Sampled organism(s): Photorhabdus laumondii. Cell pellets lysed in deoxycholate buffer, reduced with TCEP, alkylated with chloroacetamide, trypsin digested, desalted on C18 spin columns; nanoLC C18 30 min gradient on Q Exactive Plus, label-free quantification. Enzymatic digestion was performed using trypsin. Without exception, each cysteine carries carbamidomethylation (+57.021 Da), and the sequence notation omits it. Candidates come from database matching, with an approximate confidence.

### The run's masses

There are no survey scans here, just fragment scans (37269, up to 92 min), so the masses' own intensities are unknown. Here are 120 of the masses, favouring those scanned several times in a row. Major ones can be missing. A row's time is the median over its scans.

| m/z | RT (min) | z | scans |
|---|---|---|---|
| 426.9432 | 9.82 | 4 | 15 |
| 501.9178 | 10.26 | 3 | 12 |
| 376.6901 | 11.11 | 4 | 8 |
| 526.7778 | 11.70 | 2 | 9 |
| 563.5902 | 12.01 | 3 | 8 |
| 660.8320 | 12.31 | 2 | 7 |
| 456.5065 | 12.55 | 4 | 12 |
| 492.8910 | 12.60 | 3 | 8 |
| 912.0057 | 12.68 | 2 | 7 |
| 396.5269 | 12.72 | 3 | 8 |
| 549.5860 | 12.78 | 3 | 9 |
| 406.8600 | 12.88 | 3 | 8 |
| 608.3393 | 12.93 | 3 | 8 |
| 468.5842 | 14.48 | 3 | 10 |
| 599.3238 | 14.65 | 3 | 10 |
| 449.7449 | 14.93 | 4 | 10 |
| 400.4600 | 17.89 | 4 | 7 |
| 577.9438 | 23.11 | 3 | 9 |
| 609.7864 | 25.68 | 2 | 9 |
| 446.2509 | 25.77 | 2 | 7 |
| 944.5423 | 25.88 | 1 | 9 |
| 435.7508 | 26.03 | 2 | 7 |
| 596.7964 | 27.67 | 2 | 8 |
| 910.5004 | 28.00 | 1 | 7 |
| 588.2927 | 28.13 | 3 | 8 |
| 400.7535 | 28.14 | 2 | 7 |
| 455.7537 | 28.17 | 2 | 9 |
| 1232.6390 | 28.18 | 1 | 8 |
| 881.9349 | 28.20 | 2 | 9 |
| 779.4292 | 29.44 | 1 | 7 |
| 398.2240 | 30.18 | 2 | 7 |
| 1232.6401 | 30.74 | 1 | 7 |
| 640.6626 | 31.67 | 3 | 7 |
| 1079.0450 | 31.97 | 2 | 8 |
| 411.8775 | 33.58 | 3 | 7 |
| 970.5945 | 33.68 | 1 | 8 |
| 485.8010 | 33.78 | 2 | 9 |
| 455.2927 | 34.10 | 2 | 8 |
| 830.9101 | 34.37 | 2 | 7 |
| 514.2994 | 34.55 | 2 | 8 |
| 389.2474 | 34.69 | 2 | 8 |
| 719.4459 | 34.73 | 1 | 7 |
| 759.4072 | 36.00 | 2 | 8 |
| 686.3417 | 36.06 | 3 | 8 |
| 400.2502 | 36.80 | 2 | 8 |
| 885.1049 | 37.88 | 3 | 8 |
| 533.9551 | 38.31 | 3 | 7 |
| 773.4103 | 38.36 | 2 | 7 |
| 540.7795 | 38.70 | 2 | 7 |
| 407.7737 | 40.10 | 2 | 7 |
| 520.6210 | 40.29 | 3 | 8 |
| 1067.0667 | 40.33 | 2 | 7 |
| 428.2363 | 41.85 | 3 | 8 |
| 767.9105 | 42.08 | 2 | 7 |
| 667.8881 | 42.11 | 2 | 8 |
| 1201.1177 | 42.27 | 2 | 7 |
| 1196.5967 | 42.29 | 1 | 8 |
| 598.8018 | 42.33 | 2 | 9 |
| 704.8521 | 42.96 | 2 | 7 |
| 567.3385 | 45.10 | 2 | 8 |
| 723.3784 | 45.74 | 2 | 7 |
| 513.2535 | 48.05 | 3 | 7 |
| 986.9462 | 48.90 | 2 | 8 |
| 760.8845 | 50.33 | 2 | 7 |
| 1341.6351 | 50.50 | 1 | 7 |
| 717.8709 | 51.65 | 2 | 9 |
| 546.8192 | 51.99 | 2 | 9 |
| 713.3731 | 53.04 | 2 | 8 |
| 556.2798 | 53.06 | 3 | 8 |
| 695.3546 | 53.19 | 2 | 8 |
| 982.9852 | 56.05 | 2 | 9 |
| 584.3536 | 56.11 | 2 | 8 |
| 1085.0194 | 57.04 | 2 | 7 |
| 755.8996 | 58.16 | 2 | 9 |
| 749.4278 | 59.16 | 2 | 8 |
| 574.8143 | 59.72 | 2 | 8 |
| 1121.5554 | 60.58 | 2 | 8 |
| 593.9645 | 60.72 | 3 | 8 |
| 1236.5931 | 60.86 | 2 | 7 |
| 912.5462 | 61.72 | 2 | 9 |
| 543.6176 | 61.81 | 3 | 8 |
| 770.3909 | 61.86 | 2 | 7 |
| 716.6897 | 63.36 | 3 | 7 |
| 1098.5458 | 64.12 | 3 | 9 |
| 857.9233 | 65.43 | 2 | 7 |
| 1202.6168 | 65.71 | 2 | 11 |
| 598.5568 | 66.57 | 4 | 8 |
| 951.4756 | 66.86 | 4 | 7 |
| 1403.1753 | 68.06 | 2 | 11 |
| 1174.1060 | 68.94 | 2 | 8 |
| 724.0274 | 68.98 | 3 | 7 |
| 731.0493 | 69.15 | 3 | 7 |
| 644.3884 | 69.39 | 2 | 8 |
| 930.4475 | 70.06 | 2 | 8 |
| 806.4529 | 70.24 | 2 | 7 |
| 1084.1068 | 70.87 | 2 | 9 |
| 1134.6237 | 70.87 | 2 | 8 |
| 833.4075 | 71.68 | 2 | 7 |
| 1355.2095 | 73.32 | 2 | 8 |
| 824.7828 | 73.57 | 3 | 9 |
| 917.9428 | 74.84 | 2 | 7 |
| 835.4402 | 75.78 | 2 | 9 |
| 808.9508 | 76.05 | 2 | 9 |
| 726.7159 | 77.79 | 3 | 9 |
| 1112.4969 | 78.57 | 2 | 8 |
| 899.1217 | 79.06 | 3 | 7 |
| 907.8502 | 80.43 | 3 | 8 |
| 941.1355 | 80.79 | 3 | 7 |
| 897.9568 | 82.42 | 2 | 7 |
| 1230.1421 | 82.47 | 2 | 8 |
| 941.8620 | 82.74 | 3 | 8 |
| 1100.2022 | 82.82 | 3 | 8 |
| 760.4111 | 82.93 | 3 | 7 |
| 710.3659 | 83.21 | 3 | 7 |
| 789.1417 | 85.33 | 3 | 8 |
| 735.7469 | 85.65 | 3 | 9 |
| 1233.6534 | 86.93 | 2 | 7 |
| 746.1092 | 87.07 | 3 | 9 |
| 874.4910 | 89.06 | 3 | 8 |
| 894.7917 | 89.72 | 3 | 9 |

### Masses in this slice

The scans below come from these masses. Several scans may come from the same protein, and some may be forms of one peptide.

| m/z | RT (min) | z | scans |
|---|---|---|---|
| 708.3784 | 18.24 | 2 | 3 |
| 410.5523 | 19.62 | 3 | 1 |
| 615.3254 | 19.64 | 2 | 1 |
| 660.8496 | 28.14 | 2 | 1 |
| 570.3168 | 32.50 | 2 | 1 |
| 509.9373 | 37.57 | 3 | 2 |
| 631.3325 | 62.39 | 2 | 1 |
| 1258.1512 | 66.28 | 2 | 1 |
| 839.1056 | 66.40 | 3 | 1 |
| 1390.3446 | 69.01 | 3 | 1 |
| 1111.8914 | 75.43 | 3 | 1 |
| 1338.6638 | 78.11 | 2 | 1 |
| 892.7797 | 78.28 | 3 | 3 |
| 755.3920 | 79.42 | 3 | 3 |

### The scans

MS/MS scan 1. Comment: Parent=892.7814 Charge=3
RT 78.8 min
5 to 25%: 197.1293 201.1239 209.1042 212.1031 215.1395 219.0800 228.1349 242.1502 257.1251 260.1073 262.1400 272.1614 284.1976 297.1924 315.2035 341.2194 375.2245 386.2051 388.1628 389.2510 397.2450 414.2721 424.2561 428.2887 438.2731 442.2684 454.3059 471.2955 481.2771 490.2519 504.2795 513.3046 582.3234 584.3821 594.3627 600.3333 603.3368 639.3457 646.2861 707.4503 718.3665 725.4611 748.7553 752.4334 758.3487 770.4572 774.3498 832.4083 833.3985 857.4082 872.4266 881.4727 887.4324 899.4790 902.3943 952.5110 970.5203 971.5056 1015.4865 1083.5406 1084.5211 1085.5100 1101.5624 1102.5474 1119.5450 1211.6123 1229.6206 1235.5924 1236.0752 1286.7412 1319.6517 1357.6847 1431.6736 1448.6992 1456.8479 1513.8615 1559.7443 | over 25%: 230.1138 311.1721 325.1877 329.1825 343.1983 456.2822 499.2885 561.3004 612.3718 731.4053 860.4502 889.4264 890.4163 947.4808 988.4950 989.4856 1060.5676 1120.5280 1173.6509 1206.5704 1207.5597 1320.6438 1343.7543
Ions assigned: y2 +DK 262.14 | y3 +L 375.22 | y4 +D 490.25 | y5 +L 603.34 | y6 +D 718.37 | y7 +N 832.41 | y8 +G 889.43 | y9 +V 988.50 | y10 +M 1119.55 | y11 +S 1206.57 | y12 +I 1319.65 | b3 +GAT 230.11 | b4 +L 343.20 | b5 +I 456.28 | b6 +G 513.30 | b7 +S 600.33 | b10 +GIE 899.48 | b11 +A 970.52 | b12 +M 1101.56 | b13 +Q 1229.62 | b14 +Q 1357.68 | b3-18 212.10 | b4-18 325.19 | b5-18 438.27 | b7-18 582.32 | b8-18 639.35 | b9-18 752.43 | b10-18 881.47 | b11-18 952.51 | b13-18 1211.61 | a4 315.20 | a5 428.29 | int. LIG 284.20 | int. QIS-18 311.17 | int. QIS 329.18 | int. MQQ 388.16 | b12 iso1 1102.55
Assignment: GATLIGSGIEAMQQISMVGNDLDLDK
Probability correct: 0.99
Lower-ranked matches: none
Source protein: Metalloprotease TldD (tldD, A0A6L9JU71)

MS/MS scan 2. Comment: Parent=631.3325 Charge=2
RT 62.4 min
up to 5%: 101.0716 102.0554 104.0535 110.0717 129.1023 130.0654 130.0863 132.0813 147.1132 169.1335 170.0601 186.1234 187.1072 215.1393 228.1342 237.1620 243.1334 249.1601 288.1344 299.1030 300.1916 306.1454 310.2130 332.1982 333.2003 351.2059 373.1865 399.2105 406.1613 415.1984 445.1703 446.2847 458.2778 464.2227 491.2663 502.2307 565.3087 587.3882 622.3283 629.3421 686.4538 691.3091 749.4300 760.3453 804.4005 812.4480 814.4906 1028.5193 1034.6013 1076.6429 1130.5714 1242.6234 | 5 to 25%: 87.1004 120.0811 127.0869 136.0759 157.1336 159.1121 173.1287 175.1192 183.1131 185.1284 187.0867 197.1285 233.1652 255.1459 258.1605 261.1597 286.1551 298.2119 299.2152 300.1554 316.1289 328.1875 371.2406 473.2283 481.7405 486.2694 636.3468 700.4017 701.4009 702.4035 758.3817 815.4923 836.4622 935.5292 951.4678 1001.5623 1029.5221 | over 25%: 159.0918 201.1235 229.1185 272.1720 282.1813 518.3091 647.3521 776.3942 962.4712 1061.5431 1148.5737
Ions assigned: y1 +R 175.12 | y2 +P 272.17 | y3 +V 371.24 | y4 +F 518.31 | y5 +E 647.35 | y6 +E 776.39 | y7 +W 962.47 | y7(2+) 481.74 | y8 +V 1061.54 | y9 +S 1148.57 | b2 +IS 201.12 | b3 +V 300.19 | b4 +W 486.27 | y2-17 255.15 | y5-18 629.34 | y6-18 758.38 | y7-17(2+) 473.23 | y9-18 1130.57 | b2-18 183.11 | b3-18 282.18 | a2 173.13 | a4 458.28 | p-18(2+) 622.33 | int. SV-28 159.11 | int. VP-28 169.13 | int. SV 187.11 | int. VP 197.13 | int. VW-28 258.16 | int. VW 286.16 | int. WE-28 288.13 | int. WE 316.13 | int. SVW 373.19 | int. EEF 406.16 | int. VWE 415.20 | int. WEE 445.17 | int. SVWE 502.23 | E immonium 102.06 | F immonium 120.08 | W immonium 159.09
Assignment: ISVWEEFVPR
Probability correct: 0.99
Lower-ranked matches: none
Source protein: Dipeptide ABC transporter permease DppB (dppB, A0A6L9JI18)

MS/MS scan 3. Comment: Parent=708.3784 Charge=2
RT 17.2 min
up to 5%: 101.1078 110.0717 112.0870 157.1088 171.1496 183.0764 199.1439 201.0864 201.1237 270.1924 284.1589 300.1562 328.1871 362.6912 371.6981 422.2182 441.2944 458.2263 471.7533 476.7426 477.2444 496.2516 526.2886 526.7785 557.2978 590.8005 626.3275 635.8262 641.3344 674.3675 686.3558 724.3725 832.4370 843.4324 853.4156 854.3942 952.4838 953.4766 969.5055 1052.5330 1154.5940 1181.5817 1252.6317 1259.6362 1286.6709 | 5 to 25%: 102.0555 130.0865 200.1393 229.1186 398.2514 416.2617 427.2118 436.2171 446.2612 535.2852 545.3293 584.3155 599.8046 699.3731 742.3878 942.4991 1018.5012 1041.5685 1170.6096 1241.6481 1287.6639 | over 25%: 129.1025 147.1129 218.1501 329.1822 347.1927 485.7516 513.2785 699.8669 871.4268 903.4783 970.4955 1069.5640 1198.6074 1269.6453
Ions assigned: no ion series assigned
Assignment: no reliable match

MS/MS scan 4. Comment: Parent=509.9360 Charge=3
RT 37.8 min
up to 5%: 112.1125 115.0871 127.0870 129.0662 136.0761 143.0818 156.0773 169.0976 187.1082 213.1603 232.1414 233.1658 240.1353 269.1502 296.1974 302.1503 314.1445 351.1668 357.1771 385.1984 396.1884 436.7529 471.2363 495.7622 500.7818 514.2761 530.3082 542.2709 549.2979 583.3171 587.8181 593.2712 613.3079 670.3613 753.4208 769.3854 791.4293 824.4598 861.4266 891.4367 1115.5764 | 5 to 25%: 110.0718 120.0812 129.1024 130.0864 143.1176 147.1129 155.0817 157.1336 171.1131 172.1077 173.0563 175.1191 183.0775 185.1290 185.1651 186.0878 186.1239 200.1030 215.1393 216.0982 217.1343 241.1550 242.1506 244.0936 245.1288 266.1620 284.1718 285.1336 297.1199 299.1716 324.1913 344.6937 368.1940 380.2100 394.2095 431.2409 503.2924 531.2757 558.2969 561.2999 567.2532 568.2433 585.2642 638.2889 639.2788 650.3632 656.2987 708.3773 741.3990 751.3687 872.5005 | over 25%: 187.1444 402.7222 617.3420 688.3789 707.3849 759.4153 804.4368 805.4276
Ions assigned: y1 +K 147.11 | y2 +H 284.17 | y3 +F 431.24 | y4 +V 530.31 | y5 +S 617.34 | y6 +A 688.38 | y6(2+) 344.69 | y7 +A 759.42 | y7(2+) 380.21 | y8 +L 872.50 | y8(2+) 436.75 | y10(2+) +GA 500.78 | y11 +D 1115.58 | y11(2+) 558.30 | b2 +QA 200.10 | b3 +N 314.14 | b6 +VDG 585.26 | b7 +A 656.30 | b8 +L 769.39 | y1-18 129.10 | y1-17 130.09 | y2-18 266.16 | y6-18 670.36 | y7-18 741.40 | b2-17 183.08 | b3-17 297.12 | b4-17 396.19 | b6-18 567.25 | b7-18 638.29 | b7-17 639.28 | b8-18 751.37 | a2 172.11 | int. GAL 242.15 | int. DGA 244.09 | int. DGAL 357.18 | int. SVFH 471.24 | H immonium 110.07 | F immonium 120.08
Assignment: QANVDGALAASVFHK
Probability correct: 0.99
Lower-ranked matches: none
Source protein: Imidazole glycerol phosphate synthase subunit HisF (hisF, Q7N6I5)
Probable second peptide in the scan: TIPGFSQIR (2+, m/z 509.79): y1 175.12 | b2 215.14 | y4 503.29 | y5 650.36 | y6 707.38 | y7 804.44

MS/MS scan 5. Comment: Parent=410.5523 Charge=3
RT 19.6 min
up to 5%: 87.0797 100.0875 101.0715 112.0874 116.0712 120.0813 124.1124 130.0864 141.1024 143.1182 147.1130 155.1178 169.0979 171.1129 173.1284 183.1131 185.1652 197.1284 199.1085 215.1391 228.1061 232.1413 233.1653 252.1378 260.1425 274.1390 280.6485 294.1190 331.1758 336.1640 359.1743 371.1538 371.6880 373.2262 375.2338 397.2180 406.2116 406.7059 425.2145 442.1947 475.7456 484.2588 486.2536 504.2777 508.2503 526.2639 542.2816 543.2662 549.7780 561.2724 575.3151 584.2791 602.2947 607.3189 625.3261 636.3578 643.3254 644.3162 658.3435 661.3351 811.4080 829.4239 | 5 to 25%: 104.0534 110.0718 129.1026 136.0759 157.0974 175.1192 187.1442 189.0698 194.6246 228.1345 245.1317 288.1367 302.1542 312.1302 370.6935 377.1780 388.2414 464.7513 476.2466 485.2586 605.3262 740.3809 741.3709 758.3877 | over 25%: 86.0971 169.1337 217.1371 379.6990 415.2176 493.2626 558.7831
Ions assigned: y1 +R 175.12 | y3 +GR 388.24 | y3(2+) 194.62 | y4(2+) +N(deam) 252.14 | y5(2+) +G 280.65 | y6 +T 661.34 | y6(2+) 331.18 | y7 +P 758.39 | y7(2+) 379.70 | y8 +A 829.42 | y8(2+) 415.22 | y9(2+) +V 464.75 | y10(2+) +G 493.26 | y11(2+) +M 558.78 | b2 +LM 245.13 | b3 +G 302.15 | y4-18 485.26 | y5-17 543.27 | y6-18 643.33 | y6-17 644.32 | y7-18 740.38 | y7-17 741.37 | y7-18(2+) 370.69 | y8-18(2+) 406.21 | y8-17(2+) 406.71 | y10-18(2+) 484.26 | y11-18(2+) 549.78 | a2 217.14 | int. GV-28 129.10 | int. AP-28 141.10 | int. VA-28 143.12 | int. GV 157.10 | int. AP 169.10 | int. VA 171.11 | int. MG 189.07 | int. PT 199.11 | int. GVA 228.13 | int. MGV 288.14 | int. MGVA 359.17 | int. PTGN(deam) 371.15 | int. PTGN(deam)GR 584.28 | L/I immonium 86.10 | M immonium 104.05 | R-17 immonium 112.09 | y4-18 iso1 486.25
Assignment: LMGVAPTGN(deam)GRR
Probability correct: 0.99
Lower-ranked matches: none
Source protein: Metalloprotease TldD (tldD, A0A6L9JU71)

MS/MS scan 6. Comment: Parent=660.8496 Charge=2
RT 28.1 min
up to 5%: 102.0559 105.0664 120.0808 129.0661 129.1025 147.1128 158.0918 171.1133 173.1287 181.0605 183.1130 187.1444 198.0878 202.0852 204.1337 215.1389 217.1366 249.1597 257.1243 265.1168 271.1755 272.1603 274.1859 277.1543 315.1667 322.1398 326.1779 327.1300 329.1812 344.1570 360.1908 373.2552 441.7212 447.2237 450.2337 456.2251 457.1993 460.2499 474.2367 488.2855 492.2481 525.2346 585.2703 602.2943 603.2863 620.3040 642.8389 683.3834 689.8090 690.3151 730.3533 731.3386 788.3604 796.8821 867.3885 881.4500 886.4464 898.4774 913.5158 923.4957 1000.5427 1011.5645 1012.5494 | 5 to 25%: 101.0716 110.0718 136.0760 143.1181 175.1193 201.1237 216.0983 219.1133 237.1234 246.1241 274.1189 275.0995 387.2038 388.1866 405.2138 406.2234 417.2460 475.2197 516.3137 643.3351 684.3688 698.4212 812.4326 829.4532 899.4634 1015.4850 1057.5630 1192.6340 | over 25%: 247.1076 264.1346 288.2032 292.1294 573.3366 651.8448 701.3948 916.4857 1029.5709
Ions assigned: y1 +R 175.12 | y2 +I 288.20 | y3 +E 417.25 | y4 +V 516.31 | y5 +G 573.34 | y6 +Q 701.39 | y7 +Q 829.45 | y8 +S 916.49 | y9 +L 1029.57 | y10 +Y 1192.63 | b2 +QY 292.13 | b3 +L 405.21 | b4 +S 492.25 | b5 +Q 620.30 | y1-17 158.09 | y2-17 271.18 | y6-18 683.38 | y6-17 684.37 | y7-17 812.43 | y7-18(2+) 406.22 | y8-18 898.48 | y8-17 899.46 | y8-17(2+) 450.23 | y9-18 1011.56 | y9-17 1012.55 | b2-18 274.12 | b2-17 275.10 | b3-18 387.20 | b3-17 388.19 | b4-18 474.24 | b4-17 475.22 | b5-18 602.29 | b6-18 730.35 | b6-17 731.34 | b7-17 788.36 | b8-18 886.45 | b9-18 1015.49 | a1 101.07 | a2 264.13 | p-18(2+) 651.84 | int. LS-28 173.13 | int. LS-18 183.11 | int. SQ-18 198.09 | int. LS 201.12 | int. SQ 216.10 | int. YL-28 249.16 | int. QQ 257.12 | int. YL 277.15 | int. LSQ 329.18 | int. SQQ 344.16 | E immonium 102.06 | Y immonium 136.08
Assignment: QYLSQQGVEIR
Probability correct: 0.99
Lower-ranked matches: none
Source protein: Imidazole glycerol phosphate synthase subunit HisF (hisF, Q7N6I5)

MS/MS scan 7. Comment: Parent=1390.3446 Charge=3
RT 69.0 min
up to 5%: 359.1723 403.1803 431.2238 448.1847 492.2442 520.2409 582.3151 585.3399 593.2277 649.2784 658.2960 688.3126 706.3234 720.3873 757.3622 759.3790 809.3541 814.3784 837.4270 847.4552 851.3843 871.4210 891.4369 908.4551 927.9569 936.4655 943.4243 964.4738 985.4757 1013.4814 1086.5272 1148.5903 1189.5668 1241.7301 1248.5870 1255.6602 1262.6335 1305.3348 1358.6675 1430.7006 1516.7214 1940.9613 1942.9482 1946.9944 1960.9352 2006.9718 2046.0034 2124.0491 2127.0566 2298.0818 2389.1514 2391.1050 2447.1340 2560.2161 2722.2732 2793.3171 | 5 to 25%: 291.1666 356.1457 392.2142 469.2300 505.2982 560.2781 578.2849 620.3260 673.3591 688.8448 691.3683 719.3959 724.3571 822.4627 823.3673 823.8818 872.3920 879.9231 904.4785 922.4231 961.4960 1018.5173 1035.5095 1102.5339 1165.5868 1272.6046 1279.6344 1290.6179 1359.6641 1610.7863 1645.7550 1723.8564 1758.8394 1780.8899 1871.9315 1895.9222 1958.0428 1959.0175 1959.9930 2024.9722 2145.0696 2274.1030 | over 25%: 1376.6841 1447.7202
Ions assigned: y3 +SGK 291.17 | y4 +T 392.21 | y5 +I 505.30 | y6 +D 620.33 | y7 +V 719.40 | y8 +Q 847.46 | y9 +G 904.48 | y10 +G 961.50 | y11 +G 1018.52 | y12 +F 1165.59 | y13 +N 1279.63 | y14 +P 1376.68 | y14(2+) 688.84 | y15 +A 1447.72 | y16 +Y 1610.79 | y17 +L 1723.86 | y18 +G 1780.89 | y19 +N(deam) 1895.92 | y20 +E 2024.97 | y21 +V 2124.05 | y23 +SS 2298.08 | y25(2+) +II 1262.63 | b4 448.18 | b7 +YLL 837.43 | b8 +A 908.46 | b10 +GH 1102.53 | b11 +S 1189.57 | b12 +T 1290.62 | b14 +PE 1516.72 | b15 +E 1645.76 | b16 +I 1758.84 | b16(2+) 879.92 | b17 +I 1871.93 | b17(2+) 936.47 | b19 +SS 2046.00 | b20 +V 2145.07 | b21 +E 2274.10 | b22 +N(deam) 2389.15 | b25 +GLY 2722.27 | b26 +A 2793.32 | y14-18 1358.67 | y14-17 1359.66 | y15-17 1430.70 | y20-18 2006.97 | b6-18 706.32 | b8-17 891.44 | b12-18 1272.60 | b15-18(2+) 814.38 | b16-17(2+) 871.42 | b17-17(2+) 927.96 | b18-18 1940.96 | b20-18 2127.06 | int. PEE 356.15 | int. PNF 359.17 | int. SSVE 403.18 | int. PEEI 469.23 | int. NTYL 492.24 | int. PEEII 582.32 | y7 iso1 720.39
Assignment: MTNTYLLAGHSTPEEIISSVEN(deam)GLYAPNFGGGQVDITSGK
Probability correct: 0.98
Lower-ranked matches: none
Source protein: Metalloprotease TldD (tldD, A0A6L9JU71)

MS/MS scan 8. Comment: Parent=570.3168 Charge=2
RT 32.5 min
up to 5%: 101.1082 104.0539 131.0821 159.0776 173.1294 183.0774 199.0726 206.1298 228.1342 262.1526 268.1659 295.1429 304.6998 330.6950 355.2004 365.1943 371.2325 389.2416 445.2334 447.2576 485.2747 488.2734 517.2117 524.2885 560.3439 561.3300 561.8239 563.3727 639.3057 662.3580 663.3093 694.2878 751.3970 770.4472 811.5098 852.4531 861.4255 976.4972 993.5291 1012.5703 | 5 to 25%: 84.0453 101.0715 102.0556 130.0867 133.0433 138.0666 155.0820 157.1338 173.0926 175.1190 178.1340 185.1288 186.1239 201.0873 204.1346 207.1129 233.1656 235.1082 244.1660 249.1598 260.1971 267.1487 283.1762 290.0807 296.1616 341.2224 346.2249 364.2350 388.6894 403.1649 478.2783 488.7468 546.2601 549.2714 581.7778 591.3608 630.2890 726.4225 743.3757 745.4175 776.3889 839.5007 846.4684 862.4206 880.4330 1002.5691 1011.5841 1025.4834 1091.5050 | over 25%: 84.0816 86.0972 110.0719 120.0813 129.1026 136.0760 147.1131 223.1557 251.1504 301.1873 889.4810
Ions assigned: y1 +K 147.11 | y2 +L 260.20 | y3 +E 389.24 | y4 +C 549.27 | y5 +I 662.36 | y6 +N 776.39 | y7 +I 889.48 | y8 +I 1002.57 | b2 +HI 251.15 | b3 +I 364.24 | b4 +N 478.28 | b5 +I 591.36 | b6 +C 751.40 | b7 +E 880.43 | b8 +L 993.53 | y1-18 129.10 | y1-17 130.09 | y3-18 371.23 | b3-18 346.22 | b7-18 862.42 | b8-17 976.50 | b8-17(2+) 488.75 | a2 223.16 | a5 563.37 | a7 852.45 | int. IN 228.13 | int. CE 290.08 | int. IIN 341.22 | int. ICE 403.16 | int. NICE 517.21 | E-18 immonium 84.05 | K-17 immonium 84.08 | L/I immonium 86.10 | K immonium 101.11 | E immonium 102.06 | H immonium 110.07 | C(cam) immonium 133.04
Assignment: HIINICELK
Probability correct: 0.99
Lower-ranked matches: none
Source protein: Imidazole glycerol phosphate synthase subunit HisF (hisF, Q7N6I5)
Probable second peptide in the scan: FFTGQITAAGK (2+, m/z 570.80): y2 204.13 | b2 295.14 | y5 447.26 | y6 560.34 | y8 745.42 | y9 846.47

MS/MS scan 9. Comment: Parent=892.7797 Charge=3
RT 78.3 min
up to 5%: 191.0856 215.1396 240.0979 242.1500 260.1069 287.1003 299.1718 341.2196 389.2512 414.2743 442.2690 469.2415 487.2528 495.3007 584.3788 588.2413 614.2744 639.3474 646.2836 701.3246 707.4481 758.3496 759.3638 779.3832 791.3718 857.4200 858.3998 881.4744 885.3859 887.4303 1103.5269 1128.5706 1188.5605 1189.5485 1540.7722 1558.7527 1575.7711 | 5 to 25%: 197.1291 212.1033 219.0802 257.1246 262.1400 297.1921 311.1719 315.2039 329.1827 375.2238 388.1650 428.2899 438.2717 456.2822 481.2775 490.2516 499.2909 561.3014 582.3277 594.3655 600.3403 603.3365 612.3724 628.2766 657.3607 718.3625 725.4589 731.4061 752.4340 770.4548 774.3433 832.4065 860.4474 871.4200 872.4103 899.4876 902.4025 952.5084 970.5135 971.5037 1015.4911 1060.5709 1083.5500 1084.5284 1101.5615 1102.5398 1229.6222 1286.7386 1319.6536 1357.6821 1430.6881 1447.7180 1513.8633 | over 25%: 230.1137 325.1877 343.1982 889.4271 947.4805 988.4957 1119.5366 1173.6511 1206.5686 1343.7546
The same precursor as scan 1. The peaks in common include that scan's y5, y6, y7, y8, y9, y10, y11 and y12.
Ions assigned: y2 +DK 262.14 | y3 +L 375.22 | y4 +D 490.25 | y5 +L 603.34 | y6 +D 718.36 | y7 +N 832.41 | y8 +G 889.43 | y9 +V 988.50 | y10 +M 1119.54 | y11 +S 1206.57 | y12 +I 1319.65 | y13 +Q 1447.72 | y14 +Q 1575.77 | b3 +GAT 230.11 | b4 +L 343.20 | b5 +I 456.28 | b7 +GS 600.34 | b8 +G 657.36 | b10 +IE 899.49 | b11 +A 970.51 | b12 +M 1101.56 | b13 +Q 1229.62 | b14 +Q 1357.68 | y8-18 871.42 | y11-18 1188.56 | y11-17 1189.55 | y13-17 1430.69 | y14-17 1558.75 | y14-18(2+) 779.38 | b3-18 212.10 | b4-18 325.19 | b5-18 438.27 | b7-18 582.33 | b8-18 639.35 | b9-18 752.43 | b10-18 881.47 | b11-18 952.51 | b12-18 1083.55 | b16-17 1540.77 | a4 315.20 | a5 428.29 | int. SM-28 191.09 | int. TL-18 197.13 | int. TL 215.14 | int. SM 219.08 | int. QI 242.15 | int. QQ 257.12 | int. MQ 260.11 | int. GND 287.10 | int. MQQ 388.17 | y8-18 iso1 872.41 | b11 iso1 971.50
Assignment: GATLIGSGIEAMQQISMVGNDLDLDK
Probability correct: 0.99
Lower-ranked matches: none
Source protein: Metalloprotease TldD (tldD, A0A6L9JU71)
Probable second peptide in the scan: SAIGLGILLSEGIGDTLR (2+, m/z 893.01): b4 329.18 | y3 389.25 | b5 442.27 | b6 499.29 | y5 561.30 | b7 612.37 | b8 725.46 | y7 731.41 | y8 860.45 | y9 947.48 | y10 1060.57 | y11 1173.65 | y12 1286.74 | y13 1343.75 | y15 1513.86

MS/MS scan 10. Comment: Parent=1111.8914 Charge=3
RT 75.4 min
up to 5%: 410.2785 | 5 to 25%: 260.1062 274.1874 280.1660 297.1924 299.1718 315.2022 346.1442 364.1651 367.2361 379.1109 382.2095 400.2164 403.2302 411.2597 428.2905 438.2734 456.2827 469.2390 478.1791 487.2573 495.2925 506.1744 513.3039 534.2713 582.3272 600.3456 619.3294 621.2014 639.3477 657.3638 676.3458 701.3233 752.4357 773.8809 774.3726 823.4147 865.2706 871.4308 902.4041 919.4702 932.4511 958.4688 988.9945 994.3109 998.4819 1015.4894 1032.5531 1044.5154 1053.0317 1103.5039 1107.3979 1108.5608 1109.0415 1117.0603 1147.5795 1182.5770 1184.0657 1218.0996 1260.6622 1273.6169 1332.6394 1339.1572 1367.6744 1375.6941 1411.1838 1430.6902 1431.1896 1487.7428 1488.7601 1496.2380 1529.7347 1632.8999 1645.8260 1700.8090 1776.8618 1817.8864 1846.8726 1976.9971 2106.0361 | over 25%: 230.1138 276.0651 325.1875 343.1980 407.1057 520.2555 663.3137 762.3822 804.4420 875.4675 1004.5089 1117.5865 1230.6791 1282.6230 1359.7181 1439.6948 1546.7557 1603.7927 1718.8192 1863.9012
Relative to scan 1, this peptide measures about 657.33 Da heavier. Shared peaks include scan 1's b3, b4, b5 and b6. Shifted by that mass: scan 1's y2 to 919.47 (y9 here), y3 to 1032.55 (y10 here), y4 to 1147.58 (y11 here), y5 to 1260.66 (y12 here), y6 to 1375.69 (y13 here).
Ions assigned: y3 +CGK 364.17 | y5 +GV 520.26 | y6 +V 619.33 | y7 +G 676.35 | y8 +K 804.44 | y9 +D 919.47 | y10 +L 1032.55 | y11 +D 1147.58 | y12 +L 1260.66 | y13 +D 1375.69 | y15 +GN 1546.76 | y15(2+) 773.88 | y16 +V 1645.83 | y16(2+) 823.41 | y17 +M 1776.86 | y18 +S 1863.90 | y18(2+) 932.45 | y19 +I 1977.00 | y19(2+) 988.99 | y20(2+) +Q 1053.03 | y21(2+) +Q 1117.06 | y22(2+) +M 1182.58 | y23(2+) +A 1218.10 | y24(2+) +E 1282.62 | y25(2+) +I 1339.16 | y26(2+) +G 1367.67 | y27(2+) +S 1411.18 | y28(2+) +G 1439.69 | y29(2+) +I 1496.24 | b3 +GAT 230.11 | b4 +L 343.20 | b5 +I 456.28 | b6 +G 513.30 | b8 +SG 657.36 | y15-17 1529.73 | y18-17 1846.87 | y20-17(2+) 1044.52 | y24-18(2+) 1273.62 | y28-18(2+) 1430.69 | y28-17(2+) 1431.19 | b4-18 325.19 | b5-18 438.27 | b6-18 495.29 | b7-18 582.33 | b8-18 639.35 | b9-18 752.44 | a4 315.20 | a5 428.29 | int. MQ 260.11 | int. DKGV 400.22 | y15(2+) iso1 774.37
Assignment: GATLIGSGIEAMQQISMVGNDLDLDKGVGVCGK
Probability correct: 0.99
Lower-ranked matches: none
Source protein: Metalloprotease TldD (tldD, A0A6L9JU71)

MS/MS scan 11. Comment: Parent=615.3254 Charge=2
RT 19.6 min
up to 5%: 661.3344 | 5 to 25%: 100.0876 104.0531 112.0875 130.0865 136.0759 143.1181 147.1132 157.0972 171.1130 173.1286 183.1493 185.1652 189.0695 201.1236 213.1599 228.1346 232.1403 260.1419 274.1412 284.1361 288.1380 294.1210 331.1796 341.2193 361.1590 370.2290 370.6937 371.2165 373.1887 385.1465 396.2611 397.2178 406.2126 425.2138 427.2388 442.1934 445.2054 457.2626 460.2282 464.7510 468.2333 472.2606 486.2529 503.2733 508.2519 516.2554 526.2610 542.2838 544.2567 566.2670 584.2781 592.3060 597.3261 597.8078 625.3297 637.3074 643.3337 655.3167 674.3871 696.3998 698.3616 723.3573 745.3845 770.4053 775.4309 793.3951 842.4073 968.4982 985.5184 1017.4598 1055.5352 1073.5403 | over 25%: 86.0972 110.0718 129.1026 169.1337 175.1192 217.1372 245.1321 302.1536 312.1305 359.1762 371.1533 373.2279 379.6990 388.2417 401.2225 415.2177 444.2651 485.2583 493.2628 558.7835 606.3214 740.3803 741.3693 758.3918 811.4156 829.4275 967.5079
The same neutral mass as scan 5, in a different charge state and at about the same time. The peaks in common include that scan's y6, y7, y7(2+), y8, y8(2+), y9(2+), y10(2+) and y11(2+).
Ions assigned: y1 +R 175.12 | y3 +GR 388.24 | y4 +N(deam) 503.27 | y6 +TG 661.33 | y7 +P 758.39 | y7(2+) 379.70 | y8 +A 829.43 | y8(2+) 415.22 | y9(2+) +V 464.75 | y10 +G 985.52 | y10(2+) 493.26 | y11(2+) +M 558.78 | b2 +LM 245.13 | b3 +G 302.15 | b4 +V 401.22 | b5 +A 472.26 | b9 842.41 | b11 +GR 1055.54 | y3-18 370.23 | y3-17 371.22 | y4-18 485.26 | y6-18 643.33 | y7-18 740.38 | y7-17 741.37 | y7-18(2+) 370.69 | y8-18 811.42 | y8-18(2+) 406.21 | y10-18 967.51 | y10-17 968.50 | a2 217.14 | a4 373.23 | a5 444.27 | p-18(2+) 606.32 | int. GV-28 129.10 | int. VA-28 143.12 | int. GV 157.10 | int. VA 171.11 | int. MG 189.07 | int. GVA 228.13 | int. MGV 288.14 | int. MGVA 359.18 | int. PTGN(deam) 371.15 | int. PTGN(deam)GR 584.28 | L/I immonium 86.10 | M immonium 104.05 | R-17 immonium 112.09 | y4-18 iso1 486.25
Assignment: LMGVAPTGN(deam)GRR
Probability correct: 0.95
Lower-ranked matches: none
Source protein: Metalloprotease TldD (tldD, A0A6L9JU71)

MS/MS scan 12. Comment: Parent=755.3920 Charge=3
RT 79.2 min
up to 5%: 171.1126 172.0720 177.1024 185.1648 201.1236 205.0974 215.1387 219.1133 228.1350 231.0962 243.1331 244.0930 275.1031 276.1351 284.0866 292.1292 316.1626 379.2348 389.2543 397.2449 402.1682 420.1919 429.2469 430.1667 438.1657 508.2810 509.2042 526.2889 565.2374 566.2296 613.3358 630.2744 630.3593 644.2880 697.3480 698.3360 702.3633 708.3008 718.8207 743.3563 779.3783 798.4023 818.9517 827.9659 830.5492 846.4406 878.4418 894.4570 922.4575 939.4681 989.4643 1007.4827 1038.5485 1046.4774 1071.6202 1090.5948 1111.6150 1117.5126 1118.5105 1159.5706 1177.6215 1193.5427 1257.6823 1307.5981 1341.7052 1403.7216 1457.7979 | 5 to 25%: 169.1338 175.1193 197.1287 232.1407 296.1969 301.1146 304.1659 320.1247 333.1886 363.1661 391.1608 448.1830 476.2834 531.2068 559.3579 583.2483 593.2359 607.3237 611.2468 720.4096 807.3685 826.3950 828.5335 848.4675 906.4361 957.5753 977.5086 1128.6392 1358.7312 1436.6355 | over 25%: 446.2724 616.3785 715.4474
Ions assigned: no ion series assigned
Assignment: unassigned

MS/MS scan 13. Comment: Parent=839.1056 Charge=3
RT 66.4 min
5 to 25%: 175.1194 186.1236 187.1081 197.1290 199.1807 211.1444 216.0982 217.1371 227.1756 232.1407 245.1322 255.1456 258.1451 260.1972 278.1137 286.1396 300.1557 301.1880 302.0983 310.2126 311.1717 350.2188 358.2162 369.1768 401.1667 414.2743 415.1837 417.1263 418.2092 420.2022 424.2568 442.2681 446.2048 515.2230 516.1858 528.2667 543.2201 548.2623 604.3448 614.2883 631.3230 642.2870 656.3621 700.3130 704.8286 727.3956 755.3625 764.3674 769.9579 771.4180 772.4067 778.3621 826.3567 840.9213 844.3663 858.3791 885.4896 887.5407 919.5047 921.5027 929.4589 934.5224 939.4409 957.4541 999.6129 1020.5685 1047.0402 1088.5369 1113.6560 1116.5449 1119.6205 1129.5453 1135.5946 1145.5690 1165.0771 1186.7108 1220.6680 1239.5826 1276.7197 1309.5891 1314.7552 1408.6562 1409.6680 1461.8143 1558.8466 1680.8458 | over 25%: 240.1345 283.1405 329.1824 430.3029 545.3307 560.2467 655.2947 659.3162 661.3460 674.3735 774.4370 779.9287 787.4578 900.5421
Ions assigned: y2 +LK 260.20 | y4 +GI 430.30 | y5 +N(deam) 545.33 | y6 +E 674.37 | y7 +I 787.46 | y8 +L 900.54 | y9 +V 999.61 | y10 +N 1113.66 | y11 +Y 1276.72 | y14 +PGQ 1558.85 | y14(2+) 779.93 | b3 +GSL 258.15 | b4 +A 329.18 | b5 +I 442.27 | b9 858.38 | b10 +V 957.45 | b13 +PGQ 1239.58 | y6-18 656.36 | y14-17(2+) 771.42 | b3-18 240.13 | b4-18 311.17 | b5-18 424.26 | b10-18 939.44 | a4 301.19 | a5 414.27 | a10 929.46 | int. VP 197.13 | int. LI-28 199.18 | int. LI 227.18 | int. YN 278.11 | int. PGQ 283.14 | int. EGV 286.14 | int. AID 300.16 | int. DEG 302.10 | int. DEGV 401.17 | int. AIDD 415.18 | int. DDEG 417.13 | int. PGQY 446.20 | int. PGQYN 560.25 | int. PGQYNV 659.32
Assignment: GSLAIDDEGVPGQYNVLIEN(deam)GILK
Probability correct: 0.99
Lower-ranked matches: none
Source protein: Metalloprotease TldD (tldD, A0A6L9JU71)

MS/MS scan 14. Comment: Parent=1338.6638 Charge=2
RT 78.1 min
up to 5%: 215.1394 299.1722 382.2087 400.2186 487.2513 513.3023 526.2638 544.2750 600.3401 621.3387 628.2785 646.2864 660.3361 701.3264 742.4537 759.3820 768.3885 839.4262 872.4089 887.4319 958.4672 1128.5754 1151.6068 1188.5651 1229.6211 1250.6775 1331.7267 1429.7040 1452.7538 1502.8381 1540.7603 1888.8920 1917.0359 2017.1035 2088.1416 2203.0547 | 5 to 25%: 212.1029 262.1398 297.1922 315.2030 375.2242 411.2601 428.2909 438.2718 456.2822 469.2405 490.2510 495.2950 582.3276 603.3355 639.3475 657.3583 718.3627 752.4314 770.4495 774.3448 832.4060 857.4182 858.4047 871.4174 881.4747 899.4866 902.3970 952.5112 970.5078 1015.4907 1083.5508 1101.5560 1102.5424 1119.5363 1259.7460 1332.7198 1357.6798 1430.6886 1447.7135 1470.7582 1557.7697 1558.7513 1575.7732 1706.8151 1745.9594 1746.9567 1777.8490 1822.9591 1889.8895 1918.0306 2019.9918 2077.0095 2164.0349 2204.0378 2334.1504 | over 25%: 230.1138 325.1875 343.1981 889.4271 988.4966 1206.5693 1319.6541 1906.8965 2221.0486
Same neutral mass as scan 9, at another charge and at about the same time. Shared peaks include that scan's y7, y8, y9, y10, y11, y12, y13 and y14.
Ions assigned: y2 +DK 262.14 | y3 +L 375.22 | y4 +D 490.25 | y5 +L 603.34 | y6 +D 718.36 | y7 +N 832.41 | y8 +G 889.43 | y9 +V 988.50 | y10 +M 1119.54 | y11 +S 1206.57 | y12 +I 1319.65 | y13 +Q 1447.71 | y14 +Q 1575.77 | y15 +M 1706.82 | y16 +A 1777.85 | y17 +E 1906.90 | y18 +I 2019.99 | y19 +G 2077.01 | y20 +S 2164.03 | y21 +G 2221.05 | y22 +I 2334.15 | b3 +GAT 230.11 | b4 +L 343.20 | b5 +I 456.28 | b6 +G 513.30 | b7 +S 600.34 | b8 +G 657.36 | b10 +IE 899.49 | b12 +AM 1101.56 | b13 +Q 1229.62 | b14 +Q 1357.68 | b15 +I 1470.76 | y8-18 871.42 | y8-17 872.41 | y11-18 1188.57 | y13-18 1429.70 | y13-17 1430.69 | y14-17 1558.75 | y17-18 1888.89 | y21-18 2203.05 | y21-17 2204.04 | b3-18 212.10 | b4-18 325.19 | b5-18 438.27 | b6-18 495.30 | b7-18 582.33 | b8-18 639.35 | b9-18 752.43 | b10-18 881.47 | b11-18 952.51 | b12-18 1083.55 | b15-18 1452.75 | b16-17 1540.76 | a4 315.20 | a5 428.29 | int. TL 215.14 | b12 iso1 1102.54 | y17-18 iso1 1889.89
Assignment: GATLIGSGIEAMQQISMVGNDLDLDK
Probability correct: 0.99
Lower-ranked matches: none
Source protein: Metalloprotease TldD (tldD, A0A6L9JU71)
Probable second peptide in the scan: VGDFAVAVGNPFGLGQTATSGIISALGR (2+, m/z 1338.22): b7 660.34 | y14 1331.73 | y18 1745.96 | y20 1917.04

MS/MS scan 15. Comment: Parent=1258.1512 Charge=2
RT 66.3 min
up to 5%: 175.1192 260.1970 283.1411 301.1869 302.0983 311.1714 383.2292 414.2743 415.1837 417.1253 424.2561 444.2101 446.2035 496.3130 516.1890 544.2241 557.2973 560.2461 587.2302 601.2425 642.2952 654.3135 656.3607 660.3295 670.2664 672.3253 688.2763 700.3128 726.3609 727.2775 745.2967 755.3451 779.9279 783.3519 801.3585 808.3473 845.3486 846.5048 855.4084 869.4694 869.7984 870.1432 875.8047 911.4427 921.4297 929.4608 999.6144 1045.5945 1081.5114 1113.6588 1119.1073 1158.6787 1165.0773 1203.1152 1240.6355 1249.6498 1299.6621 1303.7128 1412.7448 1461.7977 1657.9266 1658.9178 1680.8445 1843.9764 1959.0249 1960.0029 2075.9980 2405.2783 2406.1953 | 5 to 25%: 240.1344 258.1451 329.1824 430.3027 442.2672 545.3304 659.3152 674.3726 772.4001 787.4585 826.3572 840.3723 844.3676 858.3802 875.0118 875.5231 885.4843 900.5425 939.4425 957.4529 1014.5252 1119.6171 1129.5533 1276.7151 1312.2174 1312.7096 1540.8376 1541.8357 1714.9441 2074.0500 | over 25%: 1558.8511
Same neutral mass as scan 13, at another charge and at about the same time. Recurring here: that scan's y6, y7, y8, y9, y10, y11, y14 and y14(2+).
Ions assigned: y2 +LK 260.20 | y4 +GI 430.30 | y5 +N(deam) 545.33 | y6 +E 674.37 | y7 +I 787.46 | y8 +L 900.54 | y9 +V 999.61 | y10 +N 1113.66 | y11 +Y 1276.72 | y13 +GQ 1461.80 | y14 +P 1558.85 | y14(2+) 779.93 | y15 +V 1657.93 | y16 +G 1714.94 | y17 +E 1843.98 | y18 +D 1959.02 | y19 +D 2074.05 | b3 +GSL 258.15 | b4 +A 329.18 | b5 +I 442.27 | b6 +D 557.30 | b7 +D 672.33 | b8 +E 801.36 | b9 +G 858.38 | b10 +V 957.45 | y6-18 656.36 | y14-18 1540.84 | y14-17 1541.84 | b3-18 240.13 | b4-18 311.17 | b5-18 424.26 | b7-18 654.31 | b8-18 783.35 | b9-18 840.37 | b10-18 939.44 | a4 301.19 | a5 414.27 | a10 929.46 | p-17(2+) 1249.65 | int. PGQ 283.14 | int. DEG 302.10 | int. AIDD 415.18 | int. DDEG 417.13 | int. PGQY 446.20 | int. PGQYN 560.25 | int. PGQYNV 659.32 | int. PGQYNV iso1 660.33 | y15 iso1 1658.92 | y18 iso1 1960.00
Assignment: GSLAIDDEGVPGQYNVLIEN(deam)GILK
Probability correct: 0.99
Lower-ranked matches: none
Source protein: Metalloprotease TldD (tldD, A0A6L9JU71)

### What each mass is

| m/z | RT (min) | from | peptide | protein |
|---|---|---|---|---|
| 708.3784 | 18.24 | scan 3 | not assigned | - |
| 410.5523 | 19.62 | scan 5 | LMGVAPTGN(deam)GRR | tldD |
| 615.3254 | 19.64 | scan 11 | LMGVAPTGN(deam)GRR | tldD |
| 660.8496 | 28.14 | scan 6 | QYLSQQGVEIR | hisF |
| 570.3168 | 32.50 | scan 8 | HIINICELK | hisF |
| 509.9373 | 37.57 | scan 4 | QANVDGALAASVFHK | hisF |
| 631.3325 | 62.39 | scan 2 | ISVWEEFVPR | dppB |
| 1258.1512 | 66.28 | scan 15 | GSLAIDDEGVPGQYNVLIEN(deam)GILK | tldD |
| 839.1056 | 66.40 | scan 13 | GSLAIDDEGVPGQYNVLIEN(deam)GILK | tldD |
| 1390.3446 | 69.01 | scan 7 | MTNTYLLAGHSTPEEIISSVEN(deam)GLYAPNFGGGQVDITSGK | tldD |
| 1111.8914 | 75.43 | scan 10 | GATLIGSGIEAMQQISMVGNDLDLDKGVGVCGK | tldD |
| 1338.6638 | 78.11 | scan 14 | GATLIGSGIEAMQQISMVGNDLDLDK | tldD |
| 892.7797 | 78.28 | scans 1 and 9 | GATLIGSGIEAMQQISMVGNDLDLDK | tldD |
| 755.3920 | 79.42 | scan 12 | not assigned | - |

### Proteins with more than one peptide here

- Scans 1, 5, 7, 9, 10, 11, 13, 14 and 15: 5 peptides of Metalloprotease TldD (tldD, A0A6L9JU71). These scans cover residues 307-330, 341-352, 363-402 and 424-456 of its 481 residues.
- Scans 4, 6 and 8: 3 peptides of Imidazole glycerol phosphate synthase subunit HisF (hisF, Q7N6I5). These scans cover residues 222-256 of its 258 residues.